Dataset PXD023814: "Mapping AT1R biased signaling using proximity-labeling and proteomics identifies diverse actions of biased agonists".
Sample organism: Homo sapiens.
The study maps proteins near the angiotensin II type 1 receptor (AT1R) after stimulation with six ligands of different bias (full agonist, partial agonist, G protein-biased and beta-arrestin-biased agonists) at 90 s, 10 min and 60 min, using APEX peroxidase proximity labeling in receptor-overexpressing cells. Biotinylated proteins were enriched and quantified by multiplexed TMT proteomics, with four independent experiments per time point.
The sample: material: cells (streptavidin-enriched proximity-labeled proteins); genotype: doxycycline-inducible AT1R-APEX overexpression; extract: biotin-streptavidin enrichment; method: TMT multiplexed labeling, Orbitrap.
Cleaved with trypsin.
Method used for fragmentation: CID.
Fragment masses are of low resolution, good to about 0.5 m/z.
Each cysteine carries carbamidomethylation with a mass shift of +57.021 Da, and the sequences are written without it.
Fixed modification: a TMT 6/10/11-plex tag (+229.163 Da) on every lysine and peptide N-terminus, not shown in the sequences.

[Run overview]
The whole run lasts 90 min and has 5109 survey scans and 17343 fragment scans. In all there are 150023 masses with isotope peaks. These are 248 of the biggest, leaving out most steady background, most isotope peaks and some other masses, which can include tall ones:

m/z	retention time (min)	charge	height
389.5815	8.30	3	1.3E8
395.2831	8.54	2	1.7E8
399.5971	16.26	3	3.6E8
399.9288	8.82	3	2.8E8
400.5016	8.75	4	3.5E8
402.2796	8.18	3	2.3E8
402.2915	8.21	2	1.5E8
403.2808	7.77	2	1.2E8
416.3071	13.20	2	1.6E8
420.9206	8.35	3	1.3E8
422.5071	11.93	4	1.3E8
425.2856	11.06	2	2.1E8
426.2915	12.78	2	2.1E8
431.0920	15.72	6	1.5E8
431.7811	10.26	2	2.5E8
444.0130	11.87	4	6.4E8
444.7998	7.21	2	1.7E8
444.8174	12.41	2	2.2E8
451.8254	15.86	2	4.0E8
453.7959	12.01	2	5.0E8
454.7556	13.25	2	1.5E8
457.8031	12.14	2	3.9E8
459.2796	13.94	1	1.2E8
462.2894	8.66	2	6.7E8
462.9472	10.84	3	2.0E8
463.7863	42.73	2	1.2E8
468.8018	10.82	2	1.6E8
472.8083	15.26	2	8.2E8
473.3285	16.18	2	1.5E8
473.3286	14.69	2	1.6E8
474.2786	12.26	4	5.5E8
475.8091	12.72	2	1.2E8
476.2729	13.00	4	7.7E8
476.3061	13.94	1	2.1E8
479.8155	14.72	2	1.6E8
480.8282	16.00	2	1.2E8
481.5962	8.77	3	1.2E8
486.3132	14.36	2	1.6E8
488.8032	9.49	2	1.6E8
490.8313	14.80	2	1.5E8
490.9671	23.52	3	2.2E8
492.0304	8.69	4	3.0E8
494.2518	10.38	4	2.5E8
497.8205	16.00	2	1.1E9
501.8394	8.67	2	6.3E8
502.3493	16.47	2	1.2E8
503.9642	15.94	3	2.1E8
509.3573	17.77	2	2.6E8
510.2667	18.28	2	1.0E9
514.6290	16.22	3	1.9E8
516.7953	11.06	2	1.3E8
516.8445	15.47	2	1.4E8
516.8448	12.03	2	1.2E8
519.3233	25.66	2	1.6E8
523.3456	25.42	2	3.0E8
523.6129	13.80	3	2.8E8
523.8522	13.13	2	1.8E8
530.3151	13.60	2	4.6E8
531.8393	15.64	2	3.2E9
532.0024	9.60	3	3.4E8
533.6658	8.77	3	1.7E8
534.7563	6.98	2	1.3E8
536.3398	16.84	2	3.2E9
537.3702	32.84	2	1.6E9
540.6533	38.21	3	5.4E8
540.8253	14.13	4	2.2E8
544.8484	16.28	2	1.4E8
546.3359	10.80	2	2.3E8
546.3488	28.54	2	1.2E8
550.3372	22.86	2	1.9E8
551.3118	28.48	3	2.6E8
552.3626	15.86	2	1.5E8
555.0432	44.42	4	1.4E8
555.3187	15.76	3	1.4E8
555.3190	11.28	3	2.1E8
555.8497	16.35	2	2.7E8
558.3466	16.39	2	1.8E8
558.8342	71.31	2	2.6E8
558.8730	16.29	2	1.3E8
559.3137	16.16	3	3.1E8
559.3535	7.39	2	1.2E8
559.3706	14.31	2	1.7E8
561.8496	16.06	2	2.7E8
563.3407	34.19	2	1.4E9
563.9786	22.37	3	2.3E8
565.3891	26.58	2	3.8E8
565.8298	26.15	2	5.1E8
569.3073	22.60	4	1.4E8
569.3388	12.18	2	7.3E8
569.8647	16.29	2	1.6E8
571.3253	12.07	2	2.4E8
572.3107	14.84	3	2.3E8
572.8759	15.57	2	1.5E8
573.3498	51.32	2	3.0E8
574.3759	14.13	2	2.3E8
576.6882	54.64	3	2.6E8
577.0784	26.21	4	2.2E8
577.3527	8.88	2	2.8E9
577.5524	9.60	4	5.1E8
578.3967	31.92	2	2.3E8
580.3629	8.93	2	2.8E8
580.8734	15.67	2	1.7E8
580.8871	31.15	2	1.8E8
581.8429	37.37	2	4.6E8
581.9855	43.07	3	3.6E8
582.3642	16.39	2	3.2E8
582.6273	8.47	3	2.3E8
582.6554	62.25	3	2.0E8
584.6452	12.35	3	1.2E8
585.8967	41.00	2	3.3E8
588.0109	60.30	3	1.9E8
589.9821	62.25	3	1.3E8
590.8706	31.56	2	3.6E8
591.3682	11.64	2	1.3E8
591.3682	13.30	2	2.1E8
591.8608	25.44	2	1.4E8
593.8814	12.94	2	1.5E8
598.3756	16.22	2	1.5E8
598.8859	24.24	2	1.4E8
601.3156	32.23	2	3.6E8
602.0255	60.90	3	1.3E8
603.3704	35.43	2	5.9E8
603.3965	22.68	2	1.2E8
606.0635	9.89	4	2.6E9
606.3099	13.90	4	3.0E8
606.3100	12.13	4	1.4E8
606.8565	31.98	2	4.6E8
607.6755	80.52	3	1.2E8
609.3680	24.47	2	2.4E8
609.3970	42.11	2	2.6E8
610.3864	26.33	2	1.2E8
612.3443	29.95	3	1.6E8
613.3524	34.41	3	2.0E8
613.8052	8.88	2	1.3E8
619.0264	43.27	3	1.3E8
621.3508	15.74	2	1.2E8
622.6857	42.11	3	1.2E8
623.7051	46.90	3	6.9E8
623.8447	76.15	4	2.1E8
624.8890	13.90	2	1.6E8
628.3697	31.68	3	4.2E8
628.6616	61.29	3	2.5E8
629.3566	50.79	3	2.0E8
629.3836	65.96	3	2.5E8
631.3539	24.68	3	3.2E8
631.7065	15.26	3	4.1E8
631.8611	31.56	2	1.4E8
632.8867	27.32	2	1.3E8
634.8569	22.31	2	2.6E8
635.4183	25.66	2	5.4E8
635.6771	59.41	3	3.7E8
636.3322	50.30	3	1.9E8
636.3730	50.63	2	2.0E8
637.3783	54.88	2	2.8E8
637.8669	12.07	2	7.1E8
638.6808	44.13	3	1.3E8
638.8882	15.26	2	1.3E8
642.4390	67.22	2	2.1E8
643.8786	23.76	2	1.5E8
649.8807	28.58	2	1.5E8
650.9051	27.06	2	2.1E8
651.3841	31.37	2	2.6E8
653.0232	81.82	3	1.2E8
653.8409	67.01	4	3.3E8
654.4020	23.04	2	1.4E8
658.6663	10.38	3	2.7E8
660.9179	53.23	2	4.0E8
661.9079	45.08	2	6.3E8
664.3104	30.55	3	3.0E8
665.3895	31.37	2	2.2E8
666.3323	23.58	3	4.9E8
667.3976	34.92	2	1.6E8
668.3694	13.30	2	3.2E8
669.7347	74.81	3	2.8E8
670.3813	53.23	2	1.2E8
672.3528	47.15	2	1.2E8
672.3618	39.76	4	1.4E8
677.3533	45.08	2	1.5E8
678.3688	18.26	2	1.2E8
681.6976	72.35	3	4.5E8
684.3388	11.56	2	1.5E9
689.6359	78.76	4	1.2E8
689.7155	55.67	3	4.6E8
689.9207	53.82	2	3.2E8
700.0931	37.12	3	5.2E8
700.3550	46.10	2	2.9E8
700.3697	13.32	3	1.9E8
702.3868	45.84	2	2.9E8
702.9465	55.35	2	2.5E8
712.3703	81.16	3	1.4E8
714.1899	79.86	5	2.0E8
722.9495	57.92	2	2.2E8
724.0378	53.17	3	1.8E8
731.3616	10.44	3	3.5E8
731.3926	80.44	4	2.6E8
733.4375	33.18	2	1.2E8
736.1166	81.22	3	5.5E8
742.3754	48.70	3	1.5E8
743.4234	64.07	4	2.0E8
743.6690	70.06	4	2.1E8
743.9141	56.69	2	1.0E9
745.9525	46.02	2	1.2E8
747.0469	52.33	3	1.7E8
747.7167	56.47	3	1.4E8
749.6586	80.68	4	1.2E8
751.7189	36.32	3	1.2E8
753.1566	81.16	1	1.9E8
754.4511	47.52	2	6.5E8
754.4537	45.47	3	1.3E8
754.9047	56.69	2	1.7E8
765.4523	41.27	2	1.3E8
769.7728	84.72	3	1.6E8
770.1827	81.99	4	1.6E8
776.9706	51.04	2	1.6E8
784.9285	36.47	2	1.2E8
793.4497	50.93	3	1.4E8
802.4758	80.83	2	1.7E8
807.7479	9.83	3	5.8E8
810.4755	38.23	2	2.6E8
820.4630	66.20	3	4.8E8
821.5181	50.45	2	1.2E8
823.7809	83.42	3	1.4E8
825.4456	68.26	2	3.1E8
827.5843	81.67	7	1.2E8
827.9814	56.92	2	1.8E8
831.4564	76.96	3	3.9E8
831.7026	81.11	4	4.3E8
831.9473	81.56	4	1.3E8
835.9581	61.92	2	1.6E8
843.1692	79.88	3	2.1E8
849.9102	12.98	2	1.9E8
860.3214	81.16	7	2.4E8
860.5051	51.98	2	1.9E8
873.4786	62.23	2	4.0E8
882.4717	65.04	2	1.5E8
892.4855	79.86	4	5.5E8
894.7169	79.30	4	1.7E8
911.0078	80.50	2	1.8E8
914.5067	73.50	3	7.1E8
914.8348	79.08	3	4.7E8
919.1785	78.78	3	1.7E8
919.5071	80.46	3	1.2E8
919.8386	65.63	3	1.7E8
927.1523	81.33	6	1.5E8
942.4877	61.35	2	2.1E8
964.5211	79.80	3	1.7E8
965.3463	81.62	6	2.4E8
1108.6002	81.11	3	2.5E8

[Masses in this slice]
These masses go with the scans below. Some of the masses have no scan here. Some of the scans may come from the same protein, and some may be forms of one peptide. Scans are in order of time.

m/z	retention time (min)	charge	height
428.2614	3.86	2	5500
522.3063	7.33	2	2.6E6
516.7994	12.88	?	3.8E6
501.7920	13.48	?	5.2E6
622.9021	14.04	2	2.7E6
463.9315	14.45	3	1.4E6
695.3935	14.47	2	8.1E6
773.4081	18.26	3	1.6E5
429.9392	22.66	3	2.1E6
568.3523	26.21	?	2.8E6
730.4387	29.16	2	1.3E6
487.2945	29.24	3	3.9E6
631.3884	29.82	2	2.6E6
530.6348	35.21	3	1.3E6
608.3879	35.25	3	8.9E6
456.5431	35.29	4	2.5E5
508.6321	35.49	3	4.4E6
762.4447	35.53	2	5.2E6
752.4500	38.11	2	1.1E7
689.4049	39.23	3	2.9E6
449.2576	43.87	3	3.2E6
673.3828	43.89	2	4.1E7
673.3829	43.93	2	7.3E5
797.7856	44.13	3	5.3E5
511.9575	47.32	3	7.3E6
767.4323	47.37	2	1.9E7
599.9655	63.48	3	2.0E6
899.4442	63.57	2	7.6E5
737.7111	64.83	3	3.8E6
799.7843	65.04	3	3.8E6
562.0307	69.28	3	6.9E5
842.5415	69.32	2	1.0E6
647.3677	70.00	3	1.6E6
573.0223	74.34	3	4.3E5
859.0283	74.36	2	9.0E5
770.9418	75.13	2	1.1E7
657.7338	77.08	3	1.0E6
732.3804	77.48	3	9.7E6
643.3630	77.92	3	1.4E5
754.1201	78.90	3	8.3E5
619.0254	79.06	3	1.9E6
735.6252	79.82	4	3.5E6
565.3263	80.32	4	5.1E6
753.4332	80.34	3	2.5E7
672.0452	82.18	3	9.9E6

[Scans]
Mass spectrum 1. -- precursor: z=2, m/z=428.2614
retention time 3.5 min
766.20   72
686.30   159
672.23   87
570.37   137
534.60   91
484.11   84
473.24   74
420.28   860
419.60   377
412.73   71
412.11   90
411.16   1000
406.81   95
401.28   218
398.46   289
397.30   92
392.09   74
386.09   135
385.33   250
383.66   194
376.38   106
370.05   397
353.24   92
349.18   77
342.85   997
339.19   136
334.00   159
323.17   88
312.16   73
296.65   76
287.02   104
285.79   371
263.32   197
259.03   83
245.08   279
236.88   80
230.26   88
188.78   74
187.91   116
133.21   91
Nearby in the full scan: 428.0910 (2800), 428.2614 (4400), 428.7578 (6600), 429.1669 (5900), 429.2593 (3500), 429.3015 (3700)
Proposed sequence: unknown

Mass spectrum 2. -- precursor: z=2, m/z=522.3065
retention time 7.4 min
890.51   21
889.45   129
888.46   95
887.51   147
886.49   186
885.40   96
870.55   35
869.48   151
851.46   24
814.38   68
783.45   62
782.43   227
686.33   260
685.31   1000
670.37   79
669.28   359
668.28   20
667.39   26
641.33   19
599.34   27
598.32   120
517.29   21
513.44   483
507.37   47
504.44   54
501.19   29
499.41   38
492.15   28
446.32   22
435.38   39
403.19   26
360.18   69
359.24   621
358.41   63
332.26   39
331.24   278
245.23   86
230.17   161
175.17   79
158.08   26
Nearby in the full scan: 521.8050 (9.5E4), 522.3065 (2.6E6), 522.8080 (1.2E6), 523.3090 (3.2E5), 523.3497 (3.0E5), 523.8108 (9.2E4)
Proposed sequence: EPAAAISR
Confidence: almost certain
Identified fragments: 158.08: y1-NH3; 175.17: y1; 331.24: a1; 359.24: b1; 360.18: b1 13C; 446.32: y4; 513.44: precursor-H2O²⁺; 517.29: y5; 598.32: b4; 599.34: b4 13C; 641.33: a5; 667.39: y7-H2O; 669.28: b5; 670.37: b5 13C; 685.31: y7; 686.33: y7 13C; 782.43: b6; 783.45: b6 13C; 851.46: b7-H2O; 869.48: b7; 870.55: b7 13C

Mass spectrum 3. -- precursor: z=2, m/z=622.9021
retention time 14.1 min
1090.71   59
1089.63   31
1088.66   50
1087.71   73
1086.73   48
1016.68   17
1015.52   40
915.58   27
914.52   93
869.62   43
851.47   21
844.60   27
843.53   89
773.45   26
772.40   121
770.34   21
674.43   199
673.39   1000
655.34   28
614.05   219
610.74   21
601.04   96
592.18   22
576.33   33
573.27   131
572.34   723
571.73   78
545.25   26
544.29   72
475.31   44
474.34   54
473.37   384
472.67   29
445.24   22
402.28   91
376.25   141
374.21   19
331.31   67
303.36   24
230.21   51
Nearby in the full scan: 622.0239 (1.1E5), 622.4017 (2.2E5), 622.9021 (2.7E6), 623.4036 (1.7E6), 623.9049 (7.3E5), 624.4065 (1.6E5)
Proposed sequence: TAAVPTVK
Confidence: almost certain
Identified fragments: 331.31: b1; 374.21: a2; 376.25: y1; 402.28: b2; 445.24: a3; 473.37: b3; 474.34: b3 13C; 475.31: y2; 544.29: a4; 572.34: b4; 573.27: b4 13C; 576.33: y3; 614.05: precursor-H2O²⁺; 655.34: y4-H2O; 673.39: y4; 674.43: y4 13C; 770.34: b6; 772.40: y5; 773.45: y5 13C; 843.53: y6; 844.60: y6 13C; 851.47: b7-H2O; 869.62: b7; 914.52: y7; 915.58: y7 13C

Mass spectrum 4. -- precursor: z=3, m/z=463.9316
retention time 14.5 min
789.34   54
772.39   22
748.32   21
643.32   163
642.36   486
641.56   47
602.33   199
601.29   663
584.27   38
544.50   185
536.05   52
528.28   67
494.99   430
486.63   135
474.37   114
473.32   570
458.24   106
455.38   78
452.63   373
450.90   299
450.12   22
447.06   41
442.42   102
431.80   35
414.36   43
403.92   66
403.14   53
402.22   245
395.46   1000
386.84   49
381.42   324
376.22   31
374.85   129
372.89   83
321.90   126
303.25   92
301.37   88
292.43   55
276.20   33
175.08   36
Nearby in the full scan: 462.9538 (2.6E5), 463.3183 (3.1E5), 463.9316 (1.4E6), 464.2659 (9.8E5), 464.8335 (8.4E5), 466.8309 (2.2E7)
Proposed sequence: ALNNFQAVQR
Confidence: almost certain
Identified fragments: 175.08: y1; 301.37: y5²⁺; 303.25: y2; 321.90: b4²⁺; 374.85: y6²⁺; 395.46: b5²⁺; 402.22: y3; 403.14: y3 13C; 414.36: b2; 431.80: y7²⁺; 458.24: precursor-H2O³⁺; 473.32: y4; 474.37: y4 13C; 494.99: b7²⁺; 528.28: b3; 544.50: b8²⁺; 584.27: y5-NH3; 601.29: y5; 602.33: y5 13C; 642.36: b4; 643.32: b4 13C; 748.32: y6; 772.39: b5-NH3; 789.34: b5

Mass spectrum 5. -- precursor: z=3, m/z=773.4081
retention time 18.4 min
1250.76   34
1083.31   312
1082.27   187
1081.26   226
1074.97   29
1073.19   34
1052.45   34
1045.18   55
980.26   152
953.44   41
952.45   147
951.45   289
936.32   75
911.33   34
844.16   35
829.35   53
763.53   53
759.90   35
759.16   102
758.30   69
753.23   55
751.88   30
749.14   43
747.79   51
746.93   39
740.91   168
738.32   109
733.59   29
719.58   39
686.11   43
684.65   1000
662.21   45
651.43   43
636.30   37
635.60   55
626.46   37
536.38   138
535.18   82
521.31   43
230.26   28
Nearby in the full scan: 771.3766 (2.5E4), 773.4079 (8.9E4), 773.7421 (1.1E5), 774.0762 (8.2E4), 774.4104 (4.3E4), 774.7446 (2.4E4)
Proposed sequence: MSTLSYRPSDNVSSSTK
Confidence: almost certain
Identified fragments: 521.31: a3; 535.18: b7²⁺; 651.43: y4; 662.21: b4; 684.65: b10²⁺; 738.32: y5; 749.14: b5; 951.45: y7; 952.45: y7 13C; 1250.76: y10

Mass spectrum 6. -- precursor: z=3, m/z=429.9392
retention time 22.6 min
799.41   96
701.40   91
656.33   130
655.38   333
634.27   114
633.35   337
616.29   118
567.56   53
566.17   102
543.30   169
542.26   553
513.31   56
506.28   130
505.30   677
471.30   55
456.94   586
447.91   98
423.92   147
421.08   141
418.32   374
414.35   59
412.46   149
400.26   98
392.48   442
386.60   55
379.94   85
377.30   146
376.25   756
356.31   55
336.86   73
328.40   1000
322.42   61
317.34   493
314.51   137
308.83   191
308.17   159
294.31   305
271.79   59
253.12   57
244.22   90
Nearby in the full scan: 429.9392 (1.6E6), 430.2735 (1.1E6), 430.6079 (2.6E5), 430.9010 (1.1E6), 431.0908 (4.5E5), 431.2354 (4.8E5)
Proposed sequence: LQALQEK
Confidence: about even
Not ruled out: QIALQEK - less likely
Different peptides fit this precursor.
Identified fragments for the first candidate: 253.12: y2²⁺; 271.79: b3²⁺; 317.34: y3²⁺; 328.40: b4²⁺; 376.25: y1; 377.30: y1 13C; 392.48: b5²⁺; 400.26: y5-H2O²⁺; 423.92: precursor-H2O³⁺; 447.91: b6-H2O²⁺; 456.94: b6²⁺; 471.30: b2; 505.30: y2; 506.28: y2 13C; 542.26: b3; 543.30: b3 13C; 616.29: y3-NH3; 633.35: y3; 634.27: y3 13C; 655.38: b4; 656.33: b4 13C; 799.41: y5-H2O

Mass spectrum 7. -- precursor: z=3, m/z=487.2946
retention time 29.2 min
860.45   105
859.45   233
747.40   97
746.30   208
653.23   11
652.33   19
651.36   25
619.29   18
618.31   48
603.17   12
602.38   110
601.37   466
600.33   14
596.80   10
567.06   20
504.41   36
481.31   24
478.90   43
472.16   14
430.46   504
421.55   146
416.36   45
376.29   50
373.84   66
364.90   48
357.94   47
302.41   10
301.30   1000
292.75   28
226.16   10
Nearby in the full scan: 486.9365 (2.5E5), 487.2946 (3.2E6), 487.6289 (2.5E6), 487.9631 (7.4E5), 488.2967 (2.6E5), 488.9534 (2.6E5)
Proposed sequence: LGMSQIPQK
Confidence: almost certain
Identified fragments: 357.94: y4²⁺; 364.90: b5-H2O²⁺; 373.84: b5²⁺; 376.29: y1; 421.55: y5²⁺ or b6-H2O²⁺; 430.46: b6²⁺; 478.90: b7²⁺; 481.31: precursor-H2O³⁺; 504.41: y2; 601.37: y3; 602.38: y3 13C; 618.31: b4; 619.29: b4 13C; 746.30: b5; 747.40: b5 13C; 859.45: b6; 860.45: b6 13C

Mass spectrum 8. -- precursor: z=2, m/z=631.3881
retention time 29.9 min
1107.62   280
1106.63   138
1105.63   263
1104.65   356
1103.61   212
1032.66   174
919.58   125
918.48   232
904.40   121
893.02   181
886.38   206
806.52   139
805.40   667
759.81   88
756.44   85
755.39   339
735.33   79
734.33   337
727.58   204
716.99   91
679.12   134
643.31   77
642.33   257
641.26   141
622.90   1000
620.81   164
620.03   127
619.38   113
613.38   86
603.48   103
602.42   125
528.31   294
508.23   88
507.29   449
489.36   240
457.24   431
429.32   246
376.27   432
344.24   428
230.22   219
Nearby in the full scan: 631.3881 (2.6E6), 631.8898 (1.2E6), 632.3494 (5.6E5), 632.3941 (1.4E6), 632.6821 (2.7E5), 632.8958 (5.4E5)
Proposed sequence: NIANIMK
Confidence: almost certain
Identified fragments: 344.24: b1; 376.27: y1; 429.32: a2; 457.24: b2; 507.29: y2; 508.23: y2 13C; 528.31: b3; 602.42: y3-H2O; 642.33: b4; 643.31: b4 13C; 734.33: y4; 735.33: y4 13C; 755.39: b5; 756.44: b5 13C; 805.40: y5; 806.52: y5 13C; 886.38: b6; 918.48: y6; 919.58: y6 13C

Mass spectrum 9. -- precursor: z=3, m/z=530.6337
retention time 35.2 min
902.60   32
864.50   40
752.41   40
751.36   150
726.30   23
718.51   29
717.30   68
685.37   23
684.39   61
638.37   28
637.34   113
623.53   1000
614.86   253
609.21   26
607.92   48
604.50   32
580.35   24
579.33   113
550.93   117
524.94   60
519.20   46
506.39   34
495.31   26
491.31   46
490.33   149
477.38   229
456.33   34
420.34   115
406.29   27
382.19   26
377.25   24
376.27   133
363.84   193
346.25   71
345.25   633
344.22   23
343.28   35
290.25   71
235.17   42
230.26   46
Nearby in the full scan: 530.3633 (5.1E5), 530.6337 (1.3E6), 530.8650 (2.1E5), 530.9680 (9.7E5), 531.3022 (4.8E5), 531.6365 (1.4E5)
Proposed sequence: DPHFLNFNK
Confidence: almost certain
Identified fragments: 290.25: b3²⁺; 345.25: b1; 363.84: b4²⁺; 376.27: y1; 377.25: y1 13C; 420.34: b5²⁺; 477.38: b6²⁺; 490.33: y2; 491.31: y2 13C; 506.39: y6²⁺; 550.93: b7²⁺; 579.33: b3; 580.35: b3 13C; 607.92: b8²⁺; 623.53: y8²⁺; 637.34: y3; 638.37: y3 13C; 726.30: b4; 751.36: y4; 752.41: y4 13C; 864.50: y5

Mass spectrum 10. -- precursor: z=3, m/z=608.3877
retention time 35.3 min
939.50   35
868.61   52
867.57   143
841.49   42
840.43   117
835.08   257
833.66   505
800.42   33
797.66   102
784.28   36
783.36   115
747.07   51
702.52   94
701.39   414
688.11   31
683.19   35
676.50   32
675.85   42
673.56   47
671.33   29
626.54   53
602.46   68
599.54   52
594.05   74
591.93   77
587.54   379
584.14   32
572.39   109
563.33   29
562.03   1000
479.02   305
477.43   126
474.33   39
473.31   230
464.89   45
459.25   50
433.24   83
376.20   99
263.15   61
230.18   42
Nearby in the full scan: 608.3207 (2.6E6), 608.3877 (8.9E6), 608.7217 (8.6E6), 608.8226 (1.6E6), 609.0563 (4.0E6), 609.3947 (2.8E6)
Proposed sequence: TQLEVRPVVVPK
Confidence: almost certain
Identified fragments: 376.20: y1; 459.25: b2; 473.31: y2; 474.33: y2 13C; 479.02: b6²⁺; 562.03: y8²⁺; 572.39: y3 or b3; 671.33: y4; 675.85: b10²⁺; 701.39: b4; 702.52: b4 13C; 747.07: y11²⁺; 783.36: b5-NH3; 784.28: b5-NH3 13C; 800.42: b5; 867.57: y6; 868.61: y6 13C; 939.50: b6-NH3

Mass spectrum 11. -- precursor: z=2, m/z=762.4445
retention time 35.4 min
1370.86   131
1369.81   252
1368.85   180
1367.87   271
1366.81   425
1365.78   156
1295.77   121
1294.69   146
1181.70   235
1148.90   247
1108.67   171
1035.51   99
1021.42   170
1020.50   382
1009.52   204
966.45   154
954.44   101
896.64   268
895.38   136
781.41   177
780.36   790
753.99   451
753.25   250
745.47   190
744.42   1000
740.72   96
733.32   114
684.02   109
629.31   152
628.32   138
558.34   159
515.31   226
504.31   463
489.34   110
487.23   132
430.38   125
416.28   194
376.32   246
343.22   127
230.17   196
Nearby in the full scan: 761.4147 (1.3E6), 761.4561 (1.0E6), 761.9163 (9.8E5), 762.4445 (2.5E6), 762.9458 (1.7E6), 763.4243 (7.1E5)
Proposed sequence: LSQADGSFLK
Confidence: almost certain
Identified fragments: 343.22: b1; 376.32: y1; 430.38: b2; 489.34: y2; 558.34: b3; 629.31: b4; 744.42: b5; 745.47: b5 13C; 753.25: precursor-H2O²⁺; 780.36: y5; 781.41: y5 13C; 895.38: y6; 966.45: y7; 1035.51: b8; 1181.70: y9

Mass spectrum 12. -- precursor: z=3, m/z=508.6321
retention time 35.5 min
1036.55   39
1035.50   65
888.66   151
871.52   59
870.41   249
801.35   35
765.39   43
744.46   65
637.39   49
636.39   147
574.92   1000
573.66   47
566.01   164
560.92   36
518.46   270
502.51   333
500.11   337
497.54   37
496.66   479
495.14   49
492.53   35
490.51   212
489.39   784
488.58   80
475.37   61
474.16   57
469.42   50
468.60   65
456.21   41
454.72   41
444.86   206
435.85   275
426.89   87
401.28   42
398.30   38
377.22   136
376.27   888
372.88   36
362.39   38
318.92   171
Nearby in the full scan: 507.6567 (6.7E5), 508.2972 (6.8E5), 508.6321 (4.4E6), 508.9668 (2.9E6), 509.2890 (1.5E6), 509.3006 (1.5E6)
Same neutral mass as scan 11, at another charge and at about the same time. Recurring here: scan 11's b5, b8, y1 and y2.
Proposed sequence: LSQADGSFLK
Confidence: almost certain
Identified fragments: 318.92: y3²⁺; 362.39: y4²⁺; 372.88: b5²⁺; 376.27: y1; 377.22: y1 13C; 401.28: b6²⁺; 435.85: b7-H2O²⁺; 444.86: b7²⁺; 489.39: y2; 490.51: y2 13C; 502.51: precursor-H2O³⁺; 518.46: b8²⁺; 566.01: b9-H2O²⁺; 574.92: b9²⁺; 636.39: y3; 637.39: y3 13C; 744.46: b5; 801.35: b6; 870.41: b7-H2O; 871.52: b7-H2O 13C; 888.66: b7; 1035.50: b8; 1036.55: b8 13C

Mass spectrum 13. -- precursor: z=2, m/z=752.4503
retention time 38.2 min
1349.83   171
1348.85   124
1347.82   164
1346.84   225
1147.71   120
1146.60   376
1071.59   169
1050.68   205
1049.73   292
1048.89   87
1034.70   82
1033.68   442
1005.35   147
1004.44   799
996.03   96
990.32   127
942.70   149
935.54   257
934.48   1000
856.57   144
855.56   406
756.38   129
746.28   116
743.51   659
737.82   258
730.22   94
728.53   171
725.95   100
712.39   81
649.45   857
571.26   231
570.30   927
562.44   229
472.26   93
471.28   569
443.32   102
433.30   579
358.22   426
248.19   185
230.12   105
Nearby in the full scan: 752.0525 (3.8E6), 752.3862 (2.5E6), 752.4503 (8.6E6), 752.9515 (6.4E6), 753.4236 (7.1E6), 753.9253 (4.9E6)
Proposed sequence: QLVWVSEGK
Confidence: almost certain
Identified fragments: 358.22: b1; 433.30: y2; 443.32: a2; 471.28: b2; 472.26: b2 13C; 562.44: y3; 570.30: b3; 571.26: b3 13C; 649.45: y4; 728.53: a4; 743.51: precursor-H2O²⁺; 756.38: b4; 855.56: b5; 856.57: b5 13C; 934.48: y6; 935.54: y6 13C; 942.70: b6; 1033.68: y7; 1034.70: y7 13C; 1071.59: b7; 1146.60: y8; 1147.71: y8 13C

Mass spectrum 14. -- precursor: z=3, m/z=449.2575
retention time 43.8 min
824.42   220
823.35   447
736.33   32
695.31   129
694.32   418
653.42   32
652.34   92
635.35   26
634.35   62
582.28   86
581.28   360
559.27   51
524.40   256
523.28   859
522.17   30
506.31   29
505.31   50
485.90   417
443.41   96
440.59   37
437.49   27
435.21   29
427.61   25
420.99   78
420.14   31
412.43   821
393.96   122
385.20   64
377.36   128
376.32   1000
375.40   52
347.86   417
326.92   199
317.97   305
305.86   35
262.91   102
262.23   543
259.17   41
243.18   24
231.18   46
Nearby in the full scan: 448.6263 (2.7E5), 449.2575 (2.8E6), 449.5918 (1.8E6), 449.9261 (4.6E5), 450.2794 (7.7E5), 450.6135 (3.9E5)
Proposed sequence: YMGLEFK
Confidence: almost certain
Identified fragments: 262.23: y2²⁺; 326.92: y3²⁺; 347.86: b4²⁺; 376.32: y1; 377.36: y1 13C; 412.43: b5²⁺; 443.41: precursor-H2O³⁺; 485.90: b6²⁺; 505.31: y2-H2O; 523.28: y2; 524.40: y2 13C; 581.28: b3; 582.28: b3 13C; 634.35: y3-H2O; 652.34: y3; 653.42: y3 13C; 694.32: b4; 695.31: b4 13C; 823.35: b5; 824.42: b5 13C

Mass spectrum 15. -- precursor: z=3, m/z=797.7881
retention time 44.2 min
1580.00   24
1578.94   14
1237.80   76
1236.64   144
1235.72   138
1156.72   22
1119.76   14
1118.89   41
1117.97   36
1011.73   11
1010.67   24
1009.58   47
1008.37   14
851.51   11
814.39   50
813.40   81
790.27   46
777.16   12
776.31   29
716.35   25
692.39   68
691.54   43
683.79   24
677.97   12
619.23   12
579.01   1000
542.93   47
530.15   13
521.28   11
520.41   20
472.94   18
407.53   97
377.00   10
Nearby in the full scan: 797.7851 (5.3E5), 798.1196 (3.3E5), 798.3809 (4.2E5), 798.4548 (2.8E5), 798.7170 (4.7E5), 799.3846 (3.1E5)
Proposed sequence: FNSLPRPDPEPVPPVGSK
Confidence: almost certain
Identified fragments: 407.53: y6²⁺; 520.41: y3; 579.01: b8²⁺; 691.54: b4; 716.35: y5; 790.27: b12²⁺; 813.40: y6; 814.39: y6 13C; 1009.58: y8; 1010.67: y8 13C; 1156.72: b8; 1235.72: y10; 1236.64: b9-NH3; 1237.80: b9-NH3 13C; 1578.94: b12

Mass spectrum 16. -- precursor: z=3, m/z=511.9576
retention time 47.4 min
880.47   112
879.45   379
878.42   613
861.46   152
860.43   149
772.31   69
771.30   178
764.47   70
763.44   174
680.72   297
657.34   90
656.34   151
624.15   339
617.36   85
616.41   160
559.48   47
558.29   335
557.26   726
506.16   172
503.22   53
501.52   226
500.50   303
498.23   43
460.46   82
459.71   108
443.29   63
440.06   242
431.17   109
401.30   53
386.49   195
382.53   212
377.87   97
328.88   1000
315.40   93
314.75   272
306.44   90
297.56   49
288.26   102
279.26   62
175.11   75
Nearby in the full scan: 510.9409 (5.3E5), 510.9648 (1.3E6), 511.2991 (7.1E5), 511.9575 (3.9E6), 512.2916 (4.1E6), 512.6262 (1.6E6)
Proposed sequence: VNNVDFTNIIR
Confidence: almost certain
Identified fragments: 175.11: y1; 279.26: b3²⁺; 288.26: y2; 328.88: b4²⁺ or b1; 382.53: y6²⁺; 386.49: b5²⁺; 401.30: y3; 440.06: y7²⁺; 443.29: b2; 459.71: b6²⁺; 498.23: y4-NH3; 506.16: precursor-H2O³⁺; 557.26: b3; 558.29: b3 13C; 616.41: y5; 617.36: y5 13C; 624.15: b9²⁺; 656.34: b4; 680.72: b10²⁺; 763.44: y6; 764.47: y6 13C; 771.30: b5; 772.31: b5 13C; 860.43: y7-H2O; 878.42: y7; 879.45: y7 13C

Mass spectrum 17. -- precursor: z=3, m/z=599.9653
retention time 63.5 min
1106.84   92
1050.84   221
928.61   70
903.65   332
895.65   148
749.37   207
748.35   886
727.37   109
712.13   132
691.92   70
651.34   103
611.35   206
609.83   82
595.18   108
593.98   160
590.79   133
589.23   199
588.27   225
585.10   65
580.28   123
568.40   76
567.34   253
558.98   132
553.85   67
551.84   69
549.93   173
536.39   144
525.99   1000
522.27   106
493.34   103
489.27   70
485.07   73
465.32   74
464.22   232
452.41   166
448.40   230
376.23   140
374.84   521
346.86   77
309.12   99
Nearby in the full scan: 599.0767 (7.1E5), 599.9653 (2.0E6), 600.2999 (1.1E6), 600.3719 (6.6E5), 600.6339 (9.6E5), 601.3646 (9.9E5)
Proposed sequence: SFMPPNFPEFAER
Confidence: almost certain
Identified fragments: 346.86: b4²⁺; 374.84: y6²⁺; 448.40: y7²⁺; 452.41: b6²⁺; 464.22: b2; 465.32: b2 13C; 522.27: y4; 525.99: b7²⁺; 553.85: y9²⁺; 567.34: a3; 651.34: y5; 748.35: y6; 749.37: y6 13C; 895.65: y7; 903.65: b6

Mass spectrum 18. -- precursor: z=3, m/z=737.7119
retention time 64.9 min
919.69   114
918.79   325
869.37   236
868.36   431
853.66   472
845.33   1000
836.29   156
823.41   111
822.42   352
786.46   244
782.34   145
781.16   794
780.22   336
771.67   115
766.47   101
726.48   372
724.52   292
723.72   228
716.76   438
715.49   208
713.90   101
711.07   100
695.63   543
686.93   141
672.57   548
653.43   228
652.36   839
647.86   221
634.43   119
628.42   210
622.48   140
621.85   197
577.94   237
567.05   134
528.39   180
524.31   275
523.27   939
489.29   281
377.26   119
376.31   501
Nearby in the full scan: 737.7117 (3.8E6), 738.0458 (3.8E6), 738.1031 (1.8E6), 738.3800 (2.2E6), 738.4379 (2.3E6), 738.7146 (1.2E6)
Relative to scan 14, this peptide measures about 865.36 Da heavier. The peaks in common include that scan's y1, y2 and y3. Moved by the same mass, divided by the ion's charge: that scan's b4²⁺ to 780.22 (b11²⁺ here), b5²⁺ to 845.33 (b12²⁺ here), b6²⁺ to 918.79 (b13²⁺ here).
Proposed sequence: FQEFSPNYM(ox)GLEFK
Confidence: almost certain
Identified fragments: 376.31: y1; 523.27: y2; 524.31: y2 13C; 567.05: y7²⁺; 621.85: b8²⁺; 652.36: y3; 653.43: y3 13C; 672.57: y9²⁺; 695.63: b9²⁺; 723.72: b10²⁺; 780.22: b11²⁺; 822.42: y5; 823.41: y5 13C; 845.33: b12²⁺; 853.66: y12²⁺; 868.36: b5; 869.37: b5 13C; 918.79: b13²⁺

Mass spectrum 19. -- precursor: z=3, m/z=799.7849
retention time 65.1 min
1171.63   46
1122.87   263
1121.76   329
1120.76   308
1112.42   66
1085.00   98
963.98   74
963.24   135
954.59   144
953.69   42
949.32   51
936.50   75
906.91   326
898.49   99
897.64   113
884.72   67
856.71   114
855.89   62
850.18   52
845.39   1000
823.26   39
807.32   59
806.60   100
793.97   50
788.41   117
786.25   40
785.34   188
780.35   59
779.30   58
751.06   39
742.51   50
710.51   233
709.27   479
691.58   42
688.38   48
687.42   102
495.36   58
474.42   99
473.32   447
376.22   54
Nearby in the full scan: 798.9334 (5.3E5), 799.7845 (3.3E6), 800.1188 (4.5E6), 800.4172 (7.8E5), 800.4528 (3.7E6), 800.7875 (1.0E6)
Proposed sequence: unassigned

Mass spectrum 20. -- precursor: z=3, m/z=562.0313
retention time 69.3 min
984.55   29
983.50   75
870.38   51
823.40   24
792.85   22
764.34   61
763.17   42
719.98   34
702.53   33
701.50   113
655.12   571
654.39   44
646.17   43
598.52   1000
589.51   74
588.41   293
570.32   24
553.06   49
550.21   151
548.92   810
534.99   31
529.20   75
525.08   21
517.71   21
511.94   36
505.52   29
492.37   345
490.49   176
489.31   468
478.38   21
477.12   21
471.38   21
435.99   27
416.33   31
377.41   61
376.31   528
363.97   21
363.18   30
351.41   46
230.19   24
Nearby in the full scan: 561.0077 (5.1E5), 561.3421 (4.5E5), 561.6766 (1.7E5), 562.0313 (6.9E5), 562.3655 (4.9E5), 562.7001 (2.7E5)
Proposed sequence: NLIGGADIIVIK
Confidence: almost certain
Identified fragments: 351.41: y4²⁺; 376.31: y1; 377.41: y1 13C; 471.38: y2-H2O; 489.31: y2; 490.49: y2 13C; 492.37: b8²⁺; 548.92: b9²⁺; 570.32: b3; 588.41: y3; 589.51: y3 13C; 598.52: b10²⁺; 655.12: b11²⁺; 701.50: y4; 702.53: y4 13C; 870.38: b7; 983.50: b8; 984.55: b8 13C

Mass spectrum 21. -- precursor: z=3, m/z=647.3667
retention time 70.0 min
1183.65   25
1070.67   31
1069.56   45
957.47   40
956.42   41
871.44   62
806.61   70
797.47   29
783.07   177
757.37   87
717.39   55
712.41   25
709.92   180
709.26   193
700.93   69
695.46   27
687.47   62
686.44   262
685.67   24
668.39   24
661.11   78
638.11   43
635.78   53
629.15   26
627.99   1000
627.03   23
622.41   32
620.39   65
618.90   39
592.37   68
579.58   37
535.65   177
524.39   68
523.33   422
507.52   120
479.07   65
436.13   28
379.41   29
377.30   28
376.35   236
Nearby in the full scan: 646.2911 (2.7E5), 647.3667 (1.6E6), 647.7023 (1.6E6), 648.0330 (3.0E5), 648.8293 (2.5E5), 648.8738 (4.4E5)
Proposed sequence: IQLQEDINAYFK
Confidence: almost certain
Identified fragments: 376.35: y1; 377.30: y1 13C; 523.33: y2; 524.39: y2 13C; 535.65: b7²⁺; 592.37: b8²⁺; 618.90: b9-H2O²⁺; 627.99: b9²⁺; 668.39: y3-H2O; 686.44: y3; 687.47: y3 13C; 695.46: b4-NH3; 709.26: b10²⁺; 712.41: b4; 757.37: y4; 783.07: b11²⁺; 871.44: y5; 956.42: b6; 1069.56: b7; 1070.67: b7 13C; 1183.65: b8

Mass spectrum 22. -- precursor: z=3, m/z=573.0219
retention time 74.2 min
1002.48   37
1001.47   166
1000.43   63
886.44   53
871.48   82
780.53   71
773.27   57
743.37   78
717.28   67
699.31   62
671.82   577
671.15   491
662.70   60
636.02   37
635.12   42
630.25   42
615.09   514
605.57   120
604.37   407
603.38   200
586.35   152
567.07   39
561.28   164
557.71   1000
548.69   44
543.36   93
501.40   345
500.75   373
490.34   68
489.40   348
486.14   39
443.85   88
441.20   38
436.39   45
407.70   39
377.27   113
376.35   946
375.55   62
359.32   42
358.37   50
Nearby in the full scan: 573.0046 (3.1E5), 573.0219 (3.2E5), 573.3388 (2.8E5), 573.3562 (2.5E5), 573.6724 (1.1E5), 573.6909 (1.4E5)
Proposed sequence: SLLSLQELDLK
Confidence: almost certain
Identified fragments: 376.35: y1; 377.27: y1 13C; 436.39: b6²⁺; 489.40: y2; 490.34: y2 13C; 500.75: b7²⁺; 543.36: b3; 557.71: b8²⁺; 586.35: y3-H2O; 604.37: y3; 605.57: y3 13C; 615.09: b9²⁺; 630.25: b4; 671.82: b10²⁺; 717.28: y4; 743.37: b5; 871.48: b6; 1000.43: b7

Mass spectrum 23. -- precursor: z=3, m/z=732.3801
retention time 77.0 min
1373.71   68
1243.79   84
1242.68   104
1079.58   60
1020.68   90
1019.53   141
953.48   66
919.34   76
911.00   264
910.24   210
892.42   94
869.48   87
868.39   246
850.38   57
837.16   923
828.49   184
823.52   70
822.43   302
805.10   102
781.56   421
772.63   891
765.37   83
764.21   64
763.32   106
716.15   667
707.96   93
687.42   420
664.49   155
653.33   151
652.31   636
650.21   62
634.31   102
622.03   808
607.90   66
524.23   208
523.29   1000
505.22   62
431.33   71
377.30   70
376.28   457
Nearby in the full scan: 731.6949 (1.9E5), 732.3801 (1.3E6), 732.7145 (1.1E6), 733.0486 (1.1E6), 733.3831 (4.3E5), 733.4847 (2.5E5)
Against scan 18, this peptide measures about 16.00 Da lighter. Shared peaks include scan 18's b5, b8²⁺, y1, y2, y3 and y5. Shifted by that mass, divided by the ion's charge: scan 18's b9²⁺ to 687.42, b10²⁺ to 716.15, b11²⁺ to 772.63, b12²⁺ to 837.16, y9²⁺ to 664.49.
Proposed sequence: FQEFSPNYMGLEFK
Confidence: almost certain
Identified fragments: 376.28: y1; 505.22: b2; 523.29: y2; 524.23: y2 13C; 622.03: b8²⁺; 634.31: b3; 652.31: y3; 653.33: y3 13C; 664.49: y9²⁺; 687.42: b9²⁺; 707.96: y10²⁺; 716.15: b10²⁺; 763.32: b4-H2O or b11-H2O²⁺; 765.37: y4; 772.63: b11²⁺; 781.56: y11²⁺; 822.43: y5; 823.52: y5 13C; 837.16: b12²⁺; 850.38: b5-H2O; 868.39: b5; 869.48: b5 13C; 910.24: y13²⁺ or b13²⁺; 953.48: y6; 1079.58: b7; 1242.68: b8; 1243.79: b8 13C; 1373.71: b9

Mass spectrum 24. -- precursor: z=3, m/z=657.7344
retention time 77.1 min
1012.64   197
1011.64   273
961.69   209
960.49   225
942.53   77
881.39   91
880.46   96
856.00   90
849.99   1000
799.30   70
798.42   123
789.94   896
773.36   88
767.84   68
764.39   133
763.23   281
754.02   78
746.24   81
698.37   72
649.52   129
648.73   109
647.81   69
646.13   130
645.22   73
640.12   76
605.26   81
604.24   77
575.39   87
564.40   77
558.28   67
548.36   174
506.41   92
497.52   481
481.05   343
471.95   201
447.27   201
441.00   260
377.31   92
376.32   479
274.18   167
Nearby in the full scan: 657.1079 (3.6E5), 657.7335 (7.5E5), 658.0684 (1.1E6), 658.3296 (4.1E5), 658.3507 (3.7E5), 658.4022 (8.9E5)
Proposed sequence: NLLGALSLPVSETAK
Confidence: highly likely
Identified fragments: 376.32: y1; 377.31: y1 13C; 441.00: b7-H2O²⁺; 447.27: y2; 471.95: y7-H2O²⁺; 481.05: y7²⁺; 497.52: b8-H2O²⁺; 506.41: b8²⁺; 548.36: y3; 604.24: b10²⁺; 647.81: b11²⁺; 698.37: b5; 754.02: b13-H2O²⁺; 763.23: b13²⁺; 764.39: y5; 789.94: b14-H2O²⁺; 798.42: b14²⁺; 942.53: y7-H2O; 960.49: y7; 1011.64: b8; 1012.64: b8 13C

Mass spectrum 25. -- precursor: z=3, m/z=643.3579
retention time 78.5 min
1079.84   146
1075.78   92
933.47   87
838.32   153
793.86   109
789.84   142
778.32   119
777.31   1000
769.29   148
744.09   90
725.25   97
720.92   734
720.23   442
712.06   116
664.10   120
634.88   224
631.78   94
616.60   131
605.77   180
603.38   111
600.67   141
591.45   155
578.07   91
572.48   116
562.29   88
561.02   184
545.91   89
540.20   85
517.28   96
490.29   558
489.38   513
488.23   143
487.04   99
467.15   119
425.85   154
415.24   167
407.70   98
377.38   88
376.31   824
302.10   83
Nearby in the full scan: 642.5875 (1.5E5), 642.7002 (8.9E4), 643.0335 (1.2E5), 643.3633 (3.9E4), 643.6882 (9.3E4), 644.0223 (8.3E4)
Proposed sequence: ISEPLYFMDNLK
Confidence: almost certain
Identified fragments: 376.31: y1; 377.38: y1 13C; 489.38: y2; 540.20: b7²⁺; 603.38: y3; 605.77: b8²⁺; 720.23: b10²⁺; 777.31: b11²⁺; 793.86: y11²⁺

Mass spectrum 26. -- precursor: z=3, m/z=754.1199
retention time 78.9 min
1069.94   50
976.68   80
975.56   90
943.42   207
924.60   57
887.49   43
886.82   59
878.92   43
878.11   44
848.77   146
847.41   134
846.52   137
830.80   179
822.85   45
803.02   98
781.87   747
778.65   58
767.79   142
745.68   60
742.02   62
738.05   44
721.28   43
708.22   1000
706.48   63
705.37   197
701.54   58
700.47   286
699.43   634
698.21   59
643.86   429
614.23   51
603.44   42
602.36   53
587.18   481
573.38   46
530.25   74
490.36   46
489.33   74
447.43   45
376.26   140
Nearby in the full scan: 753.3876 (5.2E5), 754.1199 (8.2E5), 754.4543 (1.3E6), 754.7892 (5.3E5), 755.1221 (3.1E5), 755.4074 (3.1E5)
Proposed sequence: PQIHPQEIIEFPILK
Confidence: almost certain
Identified fragments: 376.26: y1; 489.33: y2; 530.25: b7²⁺; 587.18: b8²⁺; 602.36: y3; 643.86: b9²⁺; 699.43: y4; 700.47: y4 13C; 705.37: b4; 706.48: b4 13C; 708.22: b10²⁺; 778.65: y11²⁺; 781.87: b11²⁺; 846.52: y5; 943.42: b14²⁺; 975.56: y6

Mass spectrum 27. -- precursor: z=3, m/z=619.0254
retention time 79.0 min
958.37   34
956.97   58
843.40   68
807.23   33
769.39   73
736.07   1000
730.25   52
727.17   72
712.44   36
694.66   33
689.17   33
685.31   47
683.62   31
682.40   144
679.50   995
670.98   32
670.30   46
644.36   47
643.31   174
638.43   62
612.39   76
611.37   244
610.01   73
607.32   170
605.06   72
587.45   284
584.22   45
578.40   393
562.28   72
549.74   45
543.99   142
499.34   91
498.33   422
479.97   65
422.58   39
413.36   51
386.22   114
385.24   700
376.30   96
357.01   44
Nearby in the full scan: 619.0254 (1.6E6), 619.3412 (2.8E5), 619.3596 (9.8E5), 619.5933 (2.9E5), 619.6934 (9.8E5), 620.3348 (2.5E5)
Proposed sequence: WAGVSLDQSALLPLR
Confidence: almost certain
Identified fragments: 376.30: y7-H2O²⁺; 385.24: y3; 386.22: y3 13C; 498.33: y4; 499.34: y4 13C; 543.99: b8²⁺; 578.40: b9-H2O²⁺; 587.45: b9²⁺; 607.32: y11²⁺; 611.37: y5; 612.39: y5 13C; 643.31: b4; 644.36: b4 13C; 670.30: b11-H2O²⁺; 679.50: b11²⁺; 682.40: y6; 730.25: b5; 736.07: b12²⁺; 769.39: y7; 843.40: b6; 958.37: b7

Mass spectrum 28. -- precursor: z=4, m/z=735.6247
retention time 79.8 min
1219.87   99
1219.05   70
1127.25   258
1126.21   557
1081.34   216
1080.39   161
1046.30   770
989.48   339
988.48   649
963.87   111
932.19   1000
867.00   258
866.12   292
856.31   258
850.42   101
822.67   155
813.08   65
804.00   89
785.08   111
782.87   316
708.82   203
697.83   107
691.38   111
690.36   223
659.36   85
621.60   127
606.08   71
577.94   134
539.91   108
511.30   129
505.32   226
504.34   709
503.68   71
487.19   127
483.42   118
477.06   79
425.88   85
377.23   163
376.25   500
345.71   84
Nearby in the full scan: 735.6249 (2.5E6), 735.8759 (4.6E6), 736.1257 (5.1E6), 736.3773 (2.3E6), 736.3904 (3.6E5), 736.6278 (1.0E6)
Proposed sequence: LPAPMDCPAGLHQLMLDCWQK
Confidence: highly likely
Identified fragments: 345.71: y3²⁺; 376.25: y1; 377.23: y1 13C; 425.88: y4²⁺; 483.42: a3 or y5²⁺; 487.19: y2-NH3; 504.34: y2; 505.32: y2 13C; 511.30: b3; 539.91: y6²⁺; 690.36: y3; 691.38: y3 13C; 850.42: y4; 866.12: b14²⁺; 963.87: y14²⁺; 988.48: b16²⁺; 1219.05: b19²⁺

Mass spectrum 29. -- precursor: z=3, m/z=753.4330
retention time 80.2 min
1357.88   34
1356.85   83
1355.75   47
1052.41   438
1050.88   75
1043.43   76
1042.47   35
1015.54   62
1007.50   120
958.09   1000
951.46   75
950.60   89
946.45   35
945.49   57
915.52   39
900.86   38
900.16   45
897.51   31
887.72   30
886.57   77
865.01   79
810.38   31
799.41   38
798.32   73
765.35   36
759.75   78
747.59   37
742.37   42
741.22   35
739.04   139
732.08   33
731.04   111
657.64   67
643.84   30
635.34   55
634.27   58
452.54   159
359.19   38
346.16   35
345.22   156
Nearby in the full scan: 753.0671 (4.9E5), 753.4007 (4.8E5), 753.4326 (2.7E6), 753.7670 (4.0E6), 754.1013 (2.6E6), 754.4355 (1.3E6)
Proposed sequence: EAGFLRPVTIFGPIADVAR
Confidence: almost certain
Identified fragments: 345.22: y3; 359.19: b1; 452.54: b6²⁺; 634.27: b4; 657.64: b10²⁺; 731.04: b11²⁺; 798.32: y8; 799.41: y8 13C; 900.16: b15²⁺; 915.52: y17²⁺; 945.49: y9; 946.45: y9 13C; 950.60: y18²⁺; 1007.50: b17²⁺; 1355.75: y13

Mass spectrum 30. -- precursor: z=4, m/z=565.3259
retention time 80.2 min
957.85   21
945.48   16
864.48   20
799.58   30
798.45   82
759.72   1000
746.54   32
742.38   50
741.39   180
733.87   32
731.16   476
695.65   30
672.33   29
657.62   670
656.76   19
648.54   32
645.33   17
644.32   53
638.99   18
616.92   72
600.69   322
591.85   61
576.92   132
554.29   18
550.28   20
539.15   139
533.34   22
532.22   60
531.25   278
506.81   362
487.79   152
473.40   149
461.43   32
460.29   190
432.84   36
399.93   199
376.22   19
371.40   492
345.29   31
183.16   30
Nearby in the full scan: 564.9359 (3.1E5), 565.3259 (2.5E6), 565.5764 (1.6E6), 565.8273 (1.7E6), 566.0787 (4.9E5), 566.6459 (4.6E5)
The same neutral mass as scan 29, at another charge and at about the same time. Recurring here: scan 29's b10²⁺, b11²⁺, y3, y8 and y9.
Proposed sequence: EAGFLRPVTIFGPIADVAR
Confidence: almost certain
Identified fragments: 345.29: y3; 371.40: y7²⁺; 399.93: y8²⁺; 460.29: y4; 461.43: y4 13C; 473.40: y9²⁺; 531.25: y5; 532.22: y5 13C; 550.28: b8²⁺; 591.85: b9-H2O²⁺; 600.69: b9²⁺; 644.32: y6; 645.33: y6 13C; 648.54: b10-H2O²⁺; 657.62: b10²⁺; 731.16: b11²⁺; 741.39: y7; 742.38: y7 13C; 759.72: b12²⁺; 798.45: y8; 799.58: y8 13C; 864.48: b14²⁺; 945.48: y9

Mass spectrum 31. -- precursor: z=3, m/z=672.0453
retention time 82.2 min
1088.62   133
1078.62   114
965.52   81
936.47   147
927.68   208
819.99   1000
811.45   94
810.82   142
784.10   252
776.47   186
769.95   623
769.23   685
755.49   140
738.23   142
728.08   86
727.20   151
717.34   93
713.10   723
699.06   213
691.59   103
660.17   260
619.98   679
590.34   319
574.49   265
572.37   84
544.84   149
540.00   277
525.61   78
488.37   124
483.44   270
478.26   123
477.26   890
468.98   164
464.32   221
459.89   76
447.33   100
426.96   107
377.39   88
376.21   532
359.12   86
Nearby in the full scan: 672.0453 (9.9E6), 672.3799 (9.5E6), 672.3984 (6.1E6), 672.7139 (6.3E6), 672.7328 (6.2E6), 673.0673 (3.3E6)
Proposed sequence: HQLDEIICWLTK
Confidence: almost certain
Identified fragments: 376.21: y1; 377.39: y1 13C; 426.96: b5²⁺; 459.89: y5-H2O²⁺; 468.98: y5²⁺; 477.26: y2; 478.26: y2 13C; 483.44: b6²⁺; 525.61: y6²⁺; 540.00: b7²⁺; 572.37: y3-H2O; 590.34: y3; 619.98: b8²⁺; 713.10: b9²⁺; 769.23: b10²⁺; 776.47: y4; 810.82: b11-H2O²⁺; 819.99: b11²⁺; 936.47: y5; 965.52: b6; 1078.62: b7

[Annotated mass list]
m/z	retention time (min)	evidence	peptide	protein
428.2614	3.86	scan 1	unknown	-
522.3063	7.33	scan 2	EPAAAISR	DBNL
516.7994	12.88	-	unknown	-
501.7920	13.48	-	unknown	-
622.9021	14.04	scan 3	TAAVPTVK	MACF1
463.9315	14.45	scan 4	ALNNFQAVQR	STX12
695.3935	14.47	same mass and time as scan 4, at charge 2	ALNNFQAVQR	STX12
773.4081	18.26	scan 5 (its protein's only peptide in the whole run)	MSTLSYRPSDNVSSSTK	AGTR1 (rests on one peptide)
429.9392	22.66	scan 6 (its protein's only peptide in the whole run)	LQALQEK (uncertain)	SREK1IP1, if the peptide is right (rests on one peptide)
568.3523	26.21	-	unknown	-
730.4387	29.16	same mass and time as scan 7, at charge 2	LGMSQIPQK	UTRN
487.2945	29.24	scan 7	LGMSQIPQK	UTRN
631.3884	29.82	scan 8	NIANIMK	ERI3
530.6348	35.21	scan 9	DPHFLNFNK	PLCH1
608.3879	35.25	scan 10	TQLEVRPVVVPK	ROBO1
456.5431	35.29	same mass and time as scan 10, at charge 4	TQLEVRPVVVPK	ROBO1
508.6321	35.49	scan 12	LSQADGSFLK	UTRN
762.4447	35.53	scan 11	LSQADGSFLK	UTRN
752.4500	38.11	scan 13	QLVWVSEGK	TJP1
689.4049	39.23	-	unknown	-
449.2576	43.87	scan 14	YMGLEFK	EFNB1
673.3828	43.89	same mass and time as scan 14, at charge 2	YMGLEFK	EFNB1
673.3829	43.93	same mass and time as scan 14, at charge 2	YMGLEFK	EFNB1
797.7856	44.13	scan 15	FNSLPRPDPEPVPPVGSK	PLEKHG3
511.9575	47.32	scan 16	VNNVDFTNIIR	TJP1
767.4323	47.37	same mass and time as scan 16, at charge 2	VNNVDFTNIIR	TJP1
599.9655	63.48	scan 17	SFMPPNFPEFAER	MACF1
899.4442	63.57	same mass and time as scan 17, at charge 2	SFMPPNFPEFAER	MACF1
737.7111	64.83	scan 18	FQEFSPNYM(ox)GLEFK	EFNB1
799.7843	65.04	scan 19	unknown	-
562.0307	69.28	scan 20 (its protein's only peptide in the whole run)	NLIGGADIIVIK	RHOBTB3 (rests on one peptide)
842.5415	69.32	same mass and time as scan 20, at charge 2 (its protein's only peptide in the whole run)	NLIGGADIIVIK	RHOBTB3 (rests on one peptide)
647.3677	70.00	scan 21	IQLQEDINAYFK	UTRN
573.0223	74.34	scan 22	SLLSLQELDLK	LRRC8C
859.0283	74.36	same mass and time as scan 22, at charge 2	SLLSLQELDLK	LRRC8C
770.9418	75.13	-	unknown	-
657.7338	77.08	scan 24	NLLGALSLPVSETAK	PLCH1
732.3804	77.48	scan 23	FQEFSPNYMGLEFK	EFNB1
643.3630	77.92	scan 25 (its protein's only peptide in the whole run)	ISEPLYFMDNLK	SLC27A6 (rests on one peptide)
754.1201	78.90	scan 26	PQIHPQEIIEFPILK	ERI3
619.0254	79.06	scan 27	WAGVSLDQSALLPLR	ADCY9
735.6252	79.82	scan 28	LPAPMDCPAGLHQLMLDCWQK	EPHA7
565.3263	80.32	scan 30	EAGFLRPVTIFGPIADVAR	TJP1
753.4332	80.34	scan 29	EAGFLRPVTIFGPIADVAR	TJP1
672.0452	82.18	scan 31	HQLDEIICWLTK	UTRN

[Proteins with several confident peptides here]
- Scans 3 and 17: 2 peptides of Microtubule-actin cross-linking factor 1, isoforms 6/7 (MACF1, O94854). These scans cover residues 135-147 and 837-844 of its 3515 residues.
- Scans 7, 11, 12, 21 and 31: 4 peptides of Utrophin (UTRN, P46939). These scans cover residues 642-650, 794-805, 2046-2055 and 2091-2102 of its 3433 residues.
- Scans 8 and 26: 2 peptides of ERI1 exoribonuclease 3 (ERI3, O43414). These scans cover residues 158-172 and 315-321 of its 337 residues.
- Scans 9 and 24: 2 peptides of 1-phosphatidylinositol 4,5-bisphosphate phosphodiesterase eta-1 (PLCH1, Q4KWH8). These scans cover residues 976-990 and 1015-1023 of its 1693 residues.
- Scans 13, 16, 29 and 30: 3 peptides of Tight junction protein 1 (TJP1, Q07157). These scans cover residues 470-480, 640-658 and 796-804 of its 1748 residues.
- Scans 14, 18 and 23: 2 peptides of Ephrin-B1 (EFNB1, P98172). These scans cover residues 114-127 of its 346 residues.